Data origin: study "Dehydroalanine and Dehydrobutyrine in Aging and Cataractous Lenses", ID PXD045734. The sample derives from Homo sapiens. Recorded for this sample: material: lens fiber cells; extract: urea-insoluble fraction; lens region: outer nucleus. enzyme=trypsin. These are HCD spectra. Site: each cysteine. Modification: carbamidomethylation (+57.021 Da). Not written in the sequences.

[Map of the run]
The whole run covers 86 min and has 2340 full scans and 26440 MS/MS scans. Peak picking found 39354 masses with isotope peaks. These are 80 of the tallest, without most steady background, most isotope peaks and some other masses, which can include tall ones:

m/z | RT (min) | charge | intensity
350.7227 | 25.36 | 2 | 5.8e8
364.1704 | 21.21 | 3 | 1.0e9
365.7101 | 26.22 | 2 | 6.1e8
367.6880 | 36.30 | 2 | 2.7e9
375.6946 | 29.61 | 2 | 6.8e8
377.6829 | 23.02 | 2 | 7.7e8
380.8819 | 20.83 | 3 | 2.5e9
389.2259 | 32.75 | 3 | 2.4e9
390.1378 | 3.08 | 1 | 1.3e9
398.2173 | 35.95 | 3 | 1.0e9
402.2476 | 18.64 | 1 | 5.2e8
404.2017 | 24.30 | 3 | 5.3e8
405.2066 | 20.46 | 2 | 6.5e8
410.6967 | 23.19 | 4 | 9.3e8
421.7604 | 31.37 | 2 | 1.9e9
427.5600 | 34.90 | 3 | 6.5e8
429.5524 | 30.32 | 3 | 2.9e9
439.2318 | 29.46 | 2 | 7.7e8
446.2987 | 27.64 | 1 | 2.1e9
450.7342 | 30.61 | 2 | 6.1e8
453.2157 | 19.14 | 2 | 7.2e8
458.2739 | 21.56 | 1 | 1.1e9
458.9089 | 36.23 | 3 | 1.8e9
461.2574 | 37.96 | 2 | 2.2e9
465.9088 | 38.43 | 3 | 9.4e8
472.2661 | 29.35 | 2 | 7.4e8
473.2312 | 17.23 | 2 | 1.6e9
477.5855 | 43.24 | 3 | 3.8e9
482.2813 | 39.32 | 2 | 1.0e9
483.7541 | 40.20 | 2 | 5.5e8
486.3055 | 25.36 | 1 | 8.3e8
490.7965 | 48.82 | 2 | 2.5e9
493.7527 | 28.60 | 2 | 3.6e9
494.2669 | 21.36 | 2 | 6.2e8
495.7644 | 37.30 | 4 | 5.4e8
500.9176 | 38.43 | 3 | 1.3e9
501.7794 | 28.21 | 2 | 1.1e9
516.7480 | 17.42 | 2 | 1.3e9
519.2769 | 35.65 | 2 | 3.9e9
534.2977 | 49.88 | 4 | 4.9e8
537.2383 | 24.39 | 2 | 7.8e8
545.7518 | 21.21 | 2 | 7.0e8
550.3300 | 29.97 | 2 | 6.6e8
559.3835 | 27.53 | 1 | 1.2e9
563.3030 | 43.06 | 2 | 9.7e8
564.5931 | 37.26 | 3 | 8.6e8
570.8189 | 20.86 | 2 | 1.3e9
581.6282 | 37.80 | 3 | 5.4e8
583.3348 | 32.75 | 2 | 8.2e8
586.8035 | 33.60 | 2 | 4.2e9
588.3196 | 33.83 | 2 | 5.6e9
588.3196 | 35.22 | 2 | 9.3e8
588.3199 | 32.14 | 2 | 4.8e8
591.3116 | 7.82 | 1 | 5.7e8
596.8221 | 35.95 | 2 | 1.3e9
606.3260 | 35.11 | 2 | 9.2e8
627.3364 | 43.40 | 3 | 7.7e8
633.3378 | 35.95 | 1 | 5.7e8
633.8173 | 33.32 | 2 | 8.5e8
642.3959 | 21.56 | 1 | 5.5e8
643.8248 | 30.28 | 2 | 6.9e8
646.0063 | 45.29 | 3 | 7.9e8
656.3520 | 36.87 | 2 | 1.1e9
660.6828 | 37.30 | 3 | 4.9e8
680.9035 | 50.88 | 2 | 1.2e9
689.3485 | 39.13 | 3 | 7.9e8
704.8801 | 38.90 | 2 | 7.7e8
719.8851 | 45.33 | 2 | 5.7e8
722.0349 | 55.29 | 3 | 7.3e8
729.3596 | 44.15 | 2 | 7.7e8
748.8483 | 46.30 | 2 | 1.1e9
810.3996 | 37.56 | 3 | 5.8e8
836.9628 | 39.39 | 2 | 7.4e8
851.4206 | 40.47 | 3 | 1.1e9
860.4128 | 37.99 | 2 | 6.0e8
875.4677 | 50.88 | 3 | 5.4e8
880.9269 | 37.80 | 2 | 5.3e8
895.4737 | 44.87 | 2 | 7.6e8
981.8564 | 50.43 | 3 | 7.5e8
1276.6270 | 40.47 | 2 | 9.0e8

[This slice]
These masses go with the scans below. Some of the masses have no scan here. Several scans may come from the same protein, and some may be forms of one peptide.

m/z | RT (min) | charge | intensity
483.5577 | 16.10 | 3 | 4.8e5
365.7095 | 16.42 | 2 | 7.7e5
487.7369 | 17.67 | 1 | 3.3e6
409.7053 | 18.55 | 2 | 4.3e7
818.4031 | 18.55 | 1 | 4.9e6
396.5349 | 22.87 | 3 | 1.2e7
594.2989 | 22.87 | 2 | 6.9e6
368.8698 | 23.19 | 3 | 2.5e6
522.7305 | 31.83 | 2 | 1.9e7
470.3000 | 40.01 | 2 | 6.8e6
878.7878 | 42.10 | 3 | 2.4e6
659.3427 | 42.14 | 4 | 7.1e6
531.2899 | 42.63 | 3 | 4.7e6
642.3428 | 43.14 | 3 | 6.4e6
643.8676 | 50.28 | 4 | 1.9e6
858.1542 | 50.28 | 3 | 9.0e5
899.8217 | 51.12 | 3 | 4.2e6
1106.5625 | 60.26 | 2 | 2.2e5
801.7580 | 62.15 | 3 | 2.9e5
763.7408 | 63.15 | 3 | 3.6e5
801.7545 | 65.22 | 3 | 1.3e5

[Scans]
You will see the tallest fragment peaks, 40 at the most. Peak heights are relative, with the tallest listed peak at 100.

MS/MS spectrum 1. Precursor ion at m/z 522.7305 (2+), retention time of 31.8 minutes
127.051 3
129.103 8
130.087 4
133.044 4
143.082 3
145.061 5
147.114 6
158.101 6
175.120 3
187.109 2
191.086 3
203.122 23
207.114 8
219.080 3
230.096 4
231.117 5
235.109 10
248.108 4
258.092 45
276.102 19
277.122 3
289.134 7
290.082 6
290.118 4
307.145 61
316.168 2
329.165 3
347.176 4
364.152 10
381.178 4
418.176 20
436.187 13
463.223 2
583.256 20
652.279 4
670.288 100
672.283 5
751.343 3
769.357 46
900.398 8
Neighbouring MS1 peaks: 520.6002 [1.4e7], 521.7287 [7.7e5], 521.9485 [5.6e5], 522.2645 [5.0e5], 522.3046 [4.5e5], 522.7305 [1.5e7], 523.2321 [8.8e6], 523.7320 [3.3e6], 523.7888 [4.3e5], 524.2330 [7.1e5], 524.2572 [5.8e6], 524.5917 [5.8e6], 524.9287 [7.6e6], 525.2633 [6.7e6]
Fragment annotation: 127.051 b2-H2O, 129.103 y1-H2O, 130.087 y1-NH3, 133.044 immonium C(cam), 145.061 b2, 147.114 y1, 187.109 internal VS, 191.086 internal SM-CO, 203.122 internal MV-CO, 207.114 internal SF-CO, 219.080 internal SM, 231.117 internal MV, 235.109 internal SF, 248.108 a3, 258.092 b3-H2O, 276.102 b3, 289.134 y2-H2O, 290.082 internal EC, 290.118 y2-NH3, 307.145 y2, 364.152 internal SFE, 418.176 y3-H2O, 436.187 y3, 463.223 internal VSFE, 583.256 y4, 652.279 y5-H2O, 670.288 y5, 751.343 y6-H2O, 769.357 y6, 900.398 y7
Candidate peptides:
1. GSMVSFECK, probability 99%
From: Neuronal cell adhesion molecule (NRCAM, Q92823)

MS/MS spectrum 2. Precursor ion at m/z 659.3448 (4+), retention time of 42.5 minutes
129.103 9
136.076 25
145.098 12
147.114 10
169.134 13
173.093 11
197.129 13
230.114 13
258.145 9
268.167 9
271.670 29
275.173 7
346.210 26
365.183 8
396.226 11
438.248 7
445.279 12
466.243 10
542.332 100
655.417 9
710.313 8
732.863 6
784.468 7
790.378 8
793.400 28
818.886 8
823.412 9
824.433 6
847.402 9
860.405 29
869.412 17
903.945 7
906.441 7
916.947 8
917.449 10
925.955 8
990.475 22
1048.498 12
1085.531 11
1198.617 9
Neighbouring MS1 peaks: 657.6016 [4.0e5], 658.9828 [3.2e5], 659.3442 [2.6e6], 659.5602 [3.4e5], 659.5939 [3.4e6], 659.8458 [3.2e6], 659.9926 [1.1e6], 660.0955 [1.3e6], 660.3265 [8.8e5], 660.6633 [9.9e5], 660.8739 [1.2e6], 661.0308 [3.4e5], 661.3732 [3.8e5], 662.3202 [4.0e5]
Fragment annotation: 129.103 y1-H2O, 136.076 immonium Y, 147.114 y1, 169.134 internal PV-CO, 197.129 internal PV, 258.145 y2-NH3, 268.167 internal PVA, 271.670 y5(2+), 275.173 y2, 346.210 y3, 396.226 internal PVAQ, 438.248 a5, 445.279 y4, 466.243 b5, 542.332 y5, 655.417 y6, 710.313 b7, 732.863 b13(2+), 790.378 b14(2+), 818.886 b15(2+), 860.405 b16-H2O(2+), 869.412 b16(2+), 916.947 b17-H2O(2+), 917.449 b17-H2O(2+) 13C, 925.955 b17(2+), 990.475 b18(2+), 1085.531 b10, 1198.617 b11
Candidate peptides:
1. GSALHEDIYVLHEN(deam)GTLEIPVAQK, probability 98%
From: Neuronal cell adhesion molecule (NRCAM, Q92823)

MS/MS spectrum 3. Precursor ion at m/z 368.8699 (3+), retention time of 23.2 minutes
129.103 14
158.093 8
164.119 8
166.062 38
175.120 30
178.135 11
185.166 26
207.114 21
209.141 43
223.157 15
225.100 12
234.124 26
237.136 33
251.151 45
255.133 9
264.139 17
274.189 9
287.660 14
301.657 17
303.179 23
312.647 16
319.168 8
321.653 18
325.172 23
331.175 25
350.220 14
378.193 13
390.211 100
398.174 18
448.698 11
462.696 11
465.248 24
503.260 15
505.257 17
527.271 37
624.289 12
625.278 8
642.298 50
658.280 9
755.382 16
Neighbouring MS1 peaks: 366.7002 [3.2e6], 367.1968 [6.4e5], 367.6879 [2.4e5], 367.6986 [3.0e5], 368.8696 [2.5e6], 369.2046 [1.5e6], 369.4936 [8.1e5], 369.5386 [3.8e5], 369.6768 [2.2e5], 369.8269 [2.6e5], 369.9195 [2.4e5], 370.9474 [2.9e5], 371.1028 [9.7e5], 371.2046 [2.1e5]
Fragment annotation: 158.093 y1-NH3, 175.120 y1, 209.141 internal HV-CO, 223.157 a2, 225.100 internal HS, 237.136 internal HV, 251.151 b2, 255.133 y5-H2O(2+), 264.139 y5(2+), 303.179 y3, 312.647 y6-H2O(2+), 321.653 y6(2+), 331.175 y9(3+), 350.220 b3, 378.193 y7(2+), 390.211 y4, 465.248 internal HVID, 527.271 y5, 624.289 y6-H2O, 642.298 y6, 755.382 y7
Candidate peptides:
1. IHVIDHSGAR, probability 99%
From: Tubulin-folding cofactor B (TBCB, Q99426)

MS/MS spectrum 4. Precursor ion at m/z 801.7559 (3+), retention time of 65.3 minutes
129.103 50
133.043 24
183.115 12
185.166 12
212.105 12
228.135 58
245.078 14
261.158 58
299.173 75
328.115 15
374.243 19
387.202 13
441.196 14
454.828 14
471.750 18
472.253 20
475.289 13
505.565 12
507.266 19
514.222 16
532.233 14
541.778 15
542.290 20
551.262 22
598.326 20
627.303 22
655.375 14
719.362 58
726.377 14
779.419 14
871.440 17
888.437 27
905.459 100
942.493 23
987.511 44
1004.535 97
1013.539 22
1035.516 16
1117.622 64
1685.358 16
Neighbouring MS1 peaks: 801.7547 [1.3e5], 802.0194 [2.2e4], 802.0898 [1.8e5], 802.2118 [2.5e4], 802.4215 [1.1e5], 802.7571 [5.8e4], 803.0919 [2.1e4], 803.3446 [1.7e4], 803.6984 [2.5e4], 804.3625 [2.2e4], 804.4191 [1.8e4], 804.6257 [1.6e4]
Fragment annotation: 133.043 immonium C(cam), 228.135 b2, 245.078 internal DE, 261.158 y2, 299.173 b3, 374.243 y3, 475.289 y4, 655.375 b7, 719.362 y6, 871.440 b9, 888.437 y8-NH3, 905.459 y8, 942.493 b10, 987.511 y9-NH3, 1004.535 y9, 1013.539 b11, 1117.622 y10
Candidate peptides:
1. INALTAASEAACLIVSVDETIKN, probability 99%
From: T-complex protein 1 subunit eta (CCT7, Q99832)

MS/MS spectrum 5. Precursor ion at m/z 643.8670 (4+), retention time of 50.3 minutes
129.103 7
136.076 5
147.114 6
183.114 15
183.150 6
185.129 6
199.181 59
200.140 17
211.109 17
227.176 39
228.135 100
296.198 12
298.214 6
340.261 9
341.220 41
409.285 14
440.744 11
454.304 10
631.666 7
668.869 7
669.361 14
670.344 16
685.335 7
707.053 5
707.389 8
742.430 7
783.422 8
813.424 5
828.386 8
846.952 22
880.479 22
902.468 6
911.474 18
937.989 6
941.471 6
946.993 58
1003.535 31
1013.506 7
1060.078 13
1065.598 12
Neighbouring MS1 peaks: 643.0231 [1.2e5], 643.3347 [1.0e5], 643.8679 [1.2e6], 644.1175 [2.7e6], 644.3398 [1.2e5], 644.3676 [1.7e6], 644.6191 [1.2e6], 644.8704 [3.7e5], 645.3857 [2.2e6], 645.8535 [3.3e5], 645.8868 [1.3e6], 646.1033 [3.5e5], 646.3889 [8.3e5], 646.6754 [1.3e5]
Fragment annotation: 129.103 y1-H2O, 136.076 immonium Y, 147.114 y1, 185.129 internal IA, 199.181 internal II-CO, 200.140 a2, 211.109 b2-NH3, 227.176 internal II, 228.135 b2, 298.214 internal IIA, 340.261 internal III, 341.220 b3, 440.744 y8(2+), 454.304 b4, 631.666 y18(3+), 668.869 y12(2+), 669.361 y19(3+), 670.344 y6, 707.053 y20(3+), 707.389 y20(3+) 13C, 783.422 y7, 846.952 y16(2+), 880.479 y8, 902.468 y17-H2O(2+), 911.474 y17(2+), 937.989 y18-H2O(2+), 946.993 y18(2+), 1003.535 y19(2+), 1060.078 y20(2+), 1065.598 y10
Candidate peptides:
1. LNIIIIAEGAIDRN(deam)GKPISSSYVK, probability 98%
From: ATP-dependent 6-phosphofructokinase, liver type (PFKL, P17858)

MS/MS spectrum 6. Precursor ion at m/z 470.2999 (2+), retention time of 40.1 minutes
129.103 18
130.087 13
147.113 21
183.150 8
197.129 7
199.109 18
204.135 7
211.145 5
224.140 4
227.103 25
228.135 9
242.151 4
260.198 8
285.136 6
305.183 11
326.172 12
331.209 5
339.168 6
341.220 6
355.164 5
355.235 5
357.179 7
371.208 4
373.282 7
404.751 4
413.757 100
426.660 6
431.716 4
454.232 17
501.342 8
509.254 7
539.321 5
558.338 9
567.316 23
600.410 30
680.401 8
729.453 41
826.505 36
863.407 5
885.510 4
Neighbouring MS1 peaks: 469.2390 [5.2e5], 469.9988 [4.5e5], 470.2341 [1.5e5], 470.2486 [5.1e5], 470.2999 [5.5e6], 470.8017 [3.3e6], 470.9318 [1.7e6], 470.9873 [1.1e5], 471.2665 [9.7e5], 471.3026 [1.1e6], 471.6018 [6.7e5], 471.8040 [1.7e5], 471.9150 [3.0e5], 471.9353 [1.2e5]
Fragment annotation: 129.103 y1-H2O, 130.087 y1-NH3, 147.113 y1, 183.150 a2, 199.109 internal PE-CO, 211.145 b2, 227.103 internal PE, 228.135 internal VQ, 242.151 internal QL, 260.198 y2, 326.172 internal PEV, 339.168 internal EVQ-H2O, 341.220 internal VQL, 355.235 internal QLL, 357.179 internal EVQ, 373.282 y3, 404.751 y7-H2O(2+), 413.757 y7(2+), 454.232 internal PEVQ, 501.342 y4, 539.321 a5, 567.316 b5, 600.410 y5, 680.401 b6, 729.453 y6, 826.505 y7
Candidate peptides:
1. LPEVQLLK, probability 99%
From: Periaxin (PRX, Q9BXM0)

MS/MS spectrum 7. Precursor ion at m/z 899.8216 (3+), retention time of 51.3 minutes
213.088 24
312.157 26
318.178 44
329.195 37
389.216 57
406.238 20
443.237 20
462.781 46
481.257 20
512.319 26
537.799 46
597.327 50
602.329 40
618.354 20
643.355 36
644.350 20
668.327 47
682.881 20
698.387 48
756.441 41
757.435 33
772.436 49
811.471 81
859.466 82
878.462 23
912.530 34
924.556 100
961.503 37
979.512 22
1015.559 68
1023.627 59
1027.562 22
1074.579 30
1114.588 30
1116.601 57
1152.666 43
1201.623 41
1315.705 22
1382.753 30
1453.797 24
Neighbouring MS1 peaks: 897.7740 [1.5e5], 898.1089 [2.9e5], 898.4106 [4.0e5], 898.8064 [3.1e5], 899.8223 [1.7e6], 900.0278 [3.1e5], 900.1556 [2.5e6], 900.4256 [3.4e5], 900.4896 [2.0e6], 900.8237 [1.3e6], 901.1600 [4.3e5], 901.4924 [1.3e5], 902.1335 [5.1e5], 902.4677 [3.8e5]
Fragment annotation: 318.178 y4, 329.195 a3, 389.216 y5, 406.238 b7(2+), 462.781 b8(2+), 512.319 b9(2+), 602.329 y7, 618.354 b11-H2O(2+), 682.881 b12-H2O(2+), 698.387 b6, 772.436 y9, 811.471 b7, 859.466 y10, 924.556 b8, 1015.559 y12, 1023.627 b9, 1114.588 y23(2+), 1116.601 y13, 1152.666 b10, 1315.705 y15, 1382.753 b12, 1453.797 b13
Candidate peptides:
1. RAELVEIIVETEAQTGVSGINVAGGGK, probability 99%
From: Periaxin (PRX, Q9BXM0)

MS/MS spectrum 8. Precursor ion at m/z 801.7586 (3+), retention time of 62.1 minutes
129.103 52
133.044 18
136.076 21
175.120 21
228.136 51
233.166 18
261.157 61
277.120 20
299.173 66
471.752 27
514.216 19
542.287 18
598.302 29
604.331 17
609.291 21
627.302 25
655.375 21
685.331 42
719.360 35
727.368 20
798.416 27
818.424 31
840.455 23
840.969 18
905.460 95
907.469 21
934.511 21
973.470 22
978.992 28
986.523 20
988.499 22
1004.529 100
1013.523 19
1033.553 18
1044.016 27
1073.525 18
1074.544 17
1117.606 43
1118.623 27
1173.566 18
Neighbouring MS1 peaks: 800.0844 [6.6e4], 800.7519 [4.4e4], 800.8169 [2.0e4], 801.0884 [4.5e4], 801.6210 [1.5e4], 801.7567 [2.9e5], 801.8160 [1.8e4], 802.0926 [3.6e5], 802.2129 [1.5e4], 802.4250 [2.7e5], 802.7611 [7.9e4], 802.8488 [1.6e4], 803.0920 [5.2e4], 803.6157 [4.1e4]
Same precursor as scan 4, but 3 min earlier. Shared peaks include scan 4's b3, b7, b11, y2, y6, y8, y9 and y10.
Fragment annotation: 133.044 immonium C(cam), 228.136 b2, 261.157 y2, 299.173 b3, 604.331 y5, 655.375 b7, 719.360 y6, 818.424 y7, 905.460 y8, 986.523 y9-H2O, 1004.529 y9, 1013.523 b11, 1117.606 y10, 1173.566 b12
Candidate peptides:
1. INALTAASEAACLIVSVDETIKN, probability 99%
From: T-complex protein 1 subunit eta (CCT7, Q99832)

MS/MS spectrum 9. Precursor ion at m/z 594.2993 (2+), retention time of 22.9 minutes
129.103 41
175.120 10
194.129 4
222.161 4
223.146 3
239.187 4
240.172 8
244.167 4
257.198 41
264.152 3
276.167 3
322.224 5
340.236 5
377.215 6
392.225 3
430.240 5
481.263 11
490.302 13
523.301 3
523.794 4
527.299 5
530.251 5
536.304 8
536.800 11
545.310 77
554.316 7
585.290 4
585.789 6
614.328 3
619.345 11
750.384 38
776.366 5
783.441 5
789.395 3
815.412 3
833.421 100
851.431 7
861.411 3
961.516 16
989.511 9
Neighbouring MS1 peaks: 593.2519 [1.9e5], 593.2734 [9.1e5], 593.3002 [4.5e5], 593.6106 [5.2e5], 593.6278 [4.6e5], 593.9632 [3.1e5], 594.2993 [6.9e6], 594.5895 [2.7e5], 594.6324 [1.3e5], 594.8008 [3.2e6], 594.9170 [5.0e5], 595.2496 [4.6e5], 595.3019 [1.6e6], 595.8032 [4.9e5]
Fragment annotation: 175.120 y1, 239.187 b2-H2O, 240.172 b2-NH3, 257.198 b2, 276.167 y2, 340.236 b3-H3PO4, 377.215 y3, 481.263 y8-H3PO4(2+), 490.302 y4, 530.251 y8(2+), 545.310 precursor-H3PO4(2+), 585.290 precursor-H2O(2+), 585.789 precursor-NH3(2+), 619.345 y5, 750.384 y6, 833.421 y7-H3PO4, 961.516 y8-H3PO4
Candidate peptides:
1. KKT(ph)MELTTR, probability 99%
From: Aquaporin-5 (AQP5, P55064)

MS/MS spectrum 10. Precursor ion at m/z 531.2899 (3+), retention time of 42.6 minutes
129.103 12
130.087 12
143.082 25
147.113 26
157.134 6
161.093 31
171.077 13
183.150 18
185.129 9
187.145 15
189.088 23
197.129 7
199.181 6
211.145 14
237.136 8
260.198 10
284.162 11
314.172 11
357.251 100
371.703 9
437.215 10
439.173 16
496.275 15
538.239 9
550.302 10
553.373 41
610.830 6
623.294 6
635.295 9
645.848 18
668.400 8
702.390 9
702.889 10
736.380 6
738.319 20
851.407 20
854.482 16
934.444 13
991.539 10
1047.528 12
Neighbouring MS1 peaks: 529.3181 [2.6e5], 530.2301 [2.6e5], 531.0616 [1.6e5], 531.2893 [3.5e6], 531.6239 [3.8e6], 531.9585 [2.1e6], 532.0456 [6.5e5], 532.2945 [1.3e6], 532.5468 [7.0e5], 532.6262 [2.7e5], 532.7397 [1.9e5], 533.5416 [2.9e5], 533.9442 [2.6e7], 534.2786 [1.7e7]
Fragment annotation: 129.103 y1-H2O, 130.087 y1-NH3, 147.113 y1, 157.134 internal LA-CO, 161.093 a2, 171.077 b2-H2O, 183.150 internal PL-CO, 185.129 internal LA, 189.088 b2, 197.129 internal PV, 211.145 internal PL, 237.136 internal VH, 260.198 y2, 284.162 b3-H2O, 314.172 internal LAE, 357.251 y3, 437.215 internal AEVH, 439.173 internal HWD, 496.275 y8(2+), 538.239 internal VHWD, 553.373 y5, 645.848 y11(2+), 668.400 y6, 702.390 y12(2+), 702.889 y12(2+) 13C, 854.482 y7, 991.539 y8
Candidate peptides:
1. STLAEVHWDPVPLK, probability 99%
From: Neuronal cell adhesion molecule (NRCAM, Q92823)

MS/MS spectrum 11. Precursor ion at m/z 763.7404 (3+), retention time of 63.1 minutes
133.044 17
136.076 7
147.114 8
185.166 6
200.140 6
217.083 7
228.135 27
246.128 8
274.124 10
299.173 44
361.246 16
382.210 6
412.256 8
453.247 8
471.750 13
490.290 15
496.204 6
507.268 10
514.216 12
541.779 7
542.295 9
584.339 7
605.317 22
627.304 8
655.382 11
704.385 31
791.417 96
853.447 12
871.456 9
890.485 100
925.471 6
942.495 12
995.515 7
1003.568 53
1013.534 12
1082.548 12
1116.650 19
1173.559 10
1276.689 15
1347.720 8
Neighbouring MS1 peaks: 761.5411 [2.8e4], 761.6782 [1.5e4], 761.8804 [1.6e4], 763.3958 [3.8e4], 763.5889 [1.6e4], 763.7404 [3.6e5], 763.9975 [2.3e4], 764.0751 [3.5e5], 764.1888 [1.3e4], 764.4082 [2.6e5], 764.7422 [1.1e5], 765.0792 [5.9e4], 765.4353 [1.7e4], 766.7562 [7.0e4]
Against scan 4, this peptide measures about 114.05 Da lighter. Recurring here: that scan's b2, b3, b7, b9, b10 and b11. Moved by the same mass: that scan's y2 to 147.114 (y1 here), y4 to 361.246 (y3 here), y6 to 605.317 (y5 here), y8 to 791.417 (y7 here), y9 to 890.485 (y8 here).
Fragment annotation: 133.044 immonium C(cam), 147.114 y1, 200.140 a2, 217.083 internal SE, 228.135 b2, 246.128 internal CL-CO, 274.124 internal CL, 299.173 b3, 361.246 y3, 412.256 b4, 490.290 y4, 584.339 b6, 605.317 y5, 655.382 b7, 704.385 y6, 791.417 y7, 853.447 y16(2+), 871.456 b9, 890.485 y8, 925.471 b10-NH3, 942.495 b10, 995.515 b11-H2O, 1003.568 y9, 1013.534 b11, 1116.650 y10, 1173.559 b12, 1276.689 y11, 1347.720 y12
Candidate peptides:
1. INALTAASEAACLIVSVDETIK, probability 99%
From: T-complex protein 1 subunit eta (CCT7, Q99832)

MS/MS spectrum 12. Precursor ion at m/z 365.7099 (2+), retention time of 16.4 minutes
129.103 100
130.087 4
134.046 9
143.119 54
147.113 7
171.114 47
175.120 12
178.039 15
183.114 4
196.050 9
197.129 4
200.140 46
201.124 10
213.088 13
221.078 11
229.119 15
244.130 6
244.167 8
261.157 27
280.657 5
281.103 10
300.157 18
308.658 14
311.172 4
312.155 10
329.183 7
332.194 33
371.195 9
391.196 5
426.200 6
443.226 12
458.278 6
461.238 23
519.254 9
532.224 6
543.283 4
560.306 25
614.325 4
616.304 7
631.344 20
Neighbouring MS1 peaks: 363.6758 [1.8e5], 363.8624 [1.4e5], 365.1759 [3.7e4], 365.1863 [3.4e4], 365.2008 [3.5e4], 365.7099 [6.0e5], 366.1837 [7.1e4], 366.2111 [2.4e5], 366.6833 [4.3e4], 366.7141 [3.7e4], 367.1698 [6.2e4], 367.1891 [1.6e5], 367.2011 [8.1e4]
Fragment annotation: 143.119 a2, 171.114 b2, 200.140 internal AK, 201.124 internal VE-CO, 229.119 internal VE, 244.130 y2-NH3, 261.157 y2, 280.657 y5(2+), 300.157 internal AVE, 311.172 internal EAK-H2O, 329.183 internal EAK, 332.194 y3, 371.195 internal AVEA, 443.226 y4-H2O, 461.238 y4, 543.283 y5-NH3, 560.306 y5, 631.344 y6
Candidate peptides:
1. VAVEAKN, probability 99%
From: Elongation factor 2 (EEF2, P13639)

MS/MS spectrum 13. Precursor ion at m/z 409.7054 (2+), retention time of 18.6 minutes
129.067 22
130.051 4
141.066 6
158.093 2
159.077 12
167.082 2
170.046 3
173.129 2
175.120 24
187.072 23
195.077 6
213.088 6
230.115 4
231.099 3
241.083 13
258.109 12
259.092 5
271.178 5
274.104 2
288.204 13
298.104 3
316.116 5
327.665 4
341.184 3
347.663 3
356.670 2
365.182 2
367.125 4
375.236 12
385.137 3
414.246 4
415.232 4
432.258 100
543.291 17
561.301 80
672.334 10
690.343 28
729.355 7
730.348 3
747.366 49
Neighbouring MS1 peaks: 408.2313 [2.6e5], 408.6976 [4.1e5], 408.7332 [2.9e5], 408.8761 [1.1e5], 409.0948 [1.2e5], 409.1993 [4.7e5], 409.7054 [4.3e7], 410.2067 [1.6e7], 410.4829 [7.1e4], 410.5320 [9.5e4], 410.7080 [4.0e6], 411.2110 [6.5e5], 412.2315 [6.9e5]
Fragment annotation: 129.067 b2, 158.093 y1-NH3, 159.077 internal GE-CO, 175.120 y1, 187.072 internal GE, 230.115 a3, 231.099 internal EE-CO, 241.083 internal EE-H2O, 258.109 b3, 259.092 internal EE, 271.178 y2-NH3, 274.104 internal EGS, 288.204 y2, 298.104 internal GEE-H2O, 316.116 internal GEE, 365.182 y7-H2O(2+), 375.236 y3, 414.246 y4-H2O, 415.232 y4-NH3, 432.258 y4, 543.291 y5-H2O, 561.301 y5, 672.334 y6-H2O, 690.343 y6, 729.355 y7-H2O, 747.366 y7
Candidate peptides:
1. AGEEGSIR, probability 99%
From: Cell adhesion molecule 1 (CADM1, Q9BY67)

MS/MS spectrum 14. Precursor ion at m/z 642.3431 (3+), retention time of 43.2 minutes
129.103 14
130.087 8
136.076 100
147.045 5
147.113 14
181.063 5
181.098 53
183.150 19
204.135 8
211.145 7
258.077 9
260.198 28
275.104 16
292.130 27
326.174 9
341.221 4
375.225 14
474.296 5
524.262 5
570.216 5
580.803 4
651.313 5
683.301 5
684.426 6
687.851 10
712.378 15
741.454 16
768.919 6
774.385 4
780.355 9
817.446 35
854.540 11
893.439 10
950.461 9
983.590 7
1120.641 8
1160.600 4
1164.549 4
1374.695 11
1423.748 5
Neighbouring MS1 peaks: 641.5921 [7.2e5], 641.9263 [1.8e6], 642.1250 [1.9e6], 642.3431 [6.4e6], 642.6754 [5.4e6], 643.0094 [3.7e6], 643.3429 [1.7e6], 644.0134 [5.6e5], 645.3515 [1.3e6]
Fragment annotation: 129.103 y1-H2O, 130.087 y1-NH3, 136.076 immonium Y, 147.113 y1, 183.150 internal PI-CO, 211.145 internal PI, 260.198 y2, 275.104 b2-NH3, 292.130 b2, 326.174 internal PIN(deam), 375.225 y3, 474.296 y4, 651.313 internal PIN(deam)STH, 684.426 y6, 712.378 y13(2+), 741.454 y7, 768.919 y14(2+), 817.446 y15(2+), 854.540 y8, 983.590 y9, 1120.641 y10, 1423.748 y13
Candidate peptides:
1. YQPIN(deam)STHELGPLVDLK, probability 95%
From: Neuronal cell adhesion molecule (NRCAM, Q92823)

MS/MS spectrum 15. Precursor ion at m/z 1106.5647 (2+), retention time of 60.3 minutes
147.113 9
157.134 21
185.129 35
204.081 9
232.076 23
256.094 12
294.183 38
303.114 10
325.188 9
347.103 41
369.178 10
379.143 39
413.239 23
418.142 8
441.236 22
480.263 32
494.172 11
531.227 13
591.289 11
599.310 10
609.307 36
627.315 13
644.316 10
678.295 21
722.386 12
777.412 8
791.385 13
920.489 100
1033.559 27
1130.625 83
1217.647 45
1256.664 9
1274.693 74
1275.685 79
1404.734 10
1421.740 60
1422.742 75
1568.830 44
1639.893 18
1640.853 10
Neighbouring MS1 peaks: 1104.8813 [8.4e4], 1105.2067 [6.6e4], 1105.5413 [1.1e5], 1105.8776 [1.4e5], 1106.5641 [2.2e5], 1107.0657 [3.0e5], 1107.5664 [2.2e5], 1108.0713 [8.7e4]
Fragment annotation: 147.113 y1, 157.134 a2, 185.129 b2, 204.081 internal CA-CO, 232.076 internal CA, 294.183 y2, 347.103 internal DCA, 379.143 internal CAF, 413.239 b4, 441.236 internal PTIE, 480.263 y3, 494.172 internal DCAF, 591.289 y4-H2O, 609.307 y4, 627.315 internal PTIEW, 644.316 b6, 722.386 y5, 791.385 b7, 920.489 y7, 1033.559 y8, 1130.625 y9, 1217.647 y10, 1256.664 y11-H2O, 1274.693 y11, 1404.734 y12-NH3, 1421.740 y12, 1422.742 y12 13C, 1568.830 y13
Candidate peptides:
1. ALLDCAFFGSPLPTIEWFK, probability 99%
From: Neuronal cell adhesion molecule (NRCAM, Q92823)

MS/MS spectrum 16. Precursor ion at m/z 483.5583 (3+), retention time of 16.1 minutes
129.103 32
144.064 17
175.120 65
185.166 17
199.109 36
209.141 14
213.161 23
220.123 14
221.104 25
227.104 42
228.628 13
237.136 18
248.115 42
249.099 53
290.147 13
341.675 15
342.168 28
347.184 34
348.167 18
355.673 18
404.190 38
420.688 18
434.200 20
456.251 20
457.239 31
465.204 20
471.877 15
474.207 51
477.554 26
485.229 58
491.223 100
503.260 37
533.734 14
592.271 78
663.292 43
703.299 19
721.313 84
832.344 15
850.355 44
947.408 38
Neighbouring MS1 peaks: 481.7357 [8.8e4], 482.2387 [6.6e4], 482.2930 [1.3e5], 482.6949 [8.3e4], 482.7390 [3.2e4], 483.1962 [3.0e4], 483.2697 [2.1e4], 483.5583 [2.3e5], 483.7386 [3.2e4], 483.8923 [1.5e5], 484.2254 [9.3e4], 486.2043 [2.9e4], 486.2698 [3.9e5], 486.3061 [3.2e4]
Fragment annotation: 175.120 y1, 199.109 internal PE-CO, 209.141 internal HV-CO, 227.104 internal PE, 237.136 internal HV, 248.115 b2-H2O, 249.099 b2-NH3, 290.147 y2, 347.184 b3-H2O, 348.167 b3-NH3, 355.673 b6-H2O(2+), 420.688 b7-NH3(2+), 434.200 y4, 465.204 y9-H2O(2+), 474.207 y9(2+), 477.554 precursor-H2O(3+), 485.229 b4-NH3, 491.223 y5, 533.734 y10-H2O(2+), 592.271 y6, 703.299 y7-H2O, 721.313 y7, 832.344 y8-H2O, 850.355 y8, 947.408 y9
Candidate peptides:
1. QHVHPEETGGSDR, probability 99%
From: Ribonuclease 4 (RNASE4, P34096)

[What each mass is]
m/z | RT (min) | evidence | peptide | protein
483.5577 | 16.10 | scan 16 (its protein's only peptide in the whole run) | QHVHPEETGGSDR | RNASE4 (rests on one peptide)
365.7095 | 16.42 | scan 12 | VAVEAKN | EEF2
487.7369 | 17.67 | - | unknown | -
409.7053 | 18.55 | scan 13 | AGEEGSIR | CADM1
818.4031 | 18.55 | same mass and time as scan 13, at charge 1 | AGEEGSIR | CADM1
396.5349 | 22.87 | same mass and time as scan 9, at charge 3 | KKT(ph)MELTTR | AQP5
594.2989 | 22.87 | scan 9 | KKT(ph)MELTTR | AQP5
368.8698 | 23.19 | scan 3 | IHVIDHSGAR | TBCB
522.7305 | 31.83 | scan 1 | GSMVSFECK | NRCAM
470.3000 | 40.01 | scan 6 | LPEVQLLK | PRX
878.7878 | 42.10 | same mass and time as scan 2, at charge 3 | GSALHEDIYVLHEN(deam)GTLEIPVAQK | NRCAM
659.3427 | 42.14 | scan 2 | GSALHEDIYVLHEN(deam)GTLEIPVAQK | NRCAM
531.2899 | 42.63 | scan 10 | STLAEVHWDPVPLK | NRCAM
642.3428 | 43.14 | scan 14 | YQPIN(deam)STHELGPLVDLK | NRCAM
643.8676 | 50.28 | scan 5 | LNIIIIAEGAIDRN(deam)GKPISSSYVK | PFKL
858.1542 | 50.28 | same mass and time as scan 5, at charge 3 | LNIIIIAEGAIDRN(deam)GKPISSSYVK | PFKL
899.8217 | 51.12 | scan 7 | RAELVEIIVETEAQTGVSGINVAGGGK | PRX
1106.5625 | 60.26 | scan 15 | ALLDCAFFGSPLPTIEWFK | NRCAM
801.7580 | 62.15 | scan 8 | INALTAASEAACLIVSVDETIKN | CCT7
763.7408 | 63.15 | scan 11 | INALTAASEAACLIVSVDETIK | CCT7
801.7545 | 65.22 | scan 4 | INALTAASEAACLIVSVDETIKN | CCT7

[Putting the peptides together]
- Scans 1, 2, 10, 14 and 15: 5 peptides of Neuronal cell adhesion molecule (NRCAM, Q92823). These scans cover residues 472-490, 494-517, 560-568, 859-872 and 989-1005 of its 1304 residues.
- Scans 4, 8 and 11: 2 peptides of T-complex protein 1 subunit eta (CCT7, Q99832). These scans cover residues 500-522 of its 543 residues.
- Scans 6 and 7: 2 peptides of Periaxin (PRX, Q9BXM0). These scans cover residues 13-39 and 517-524 of its 1461 residues.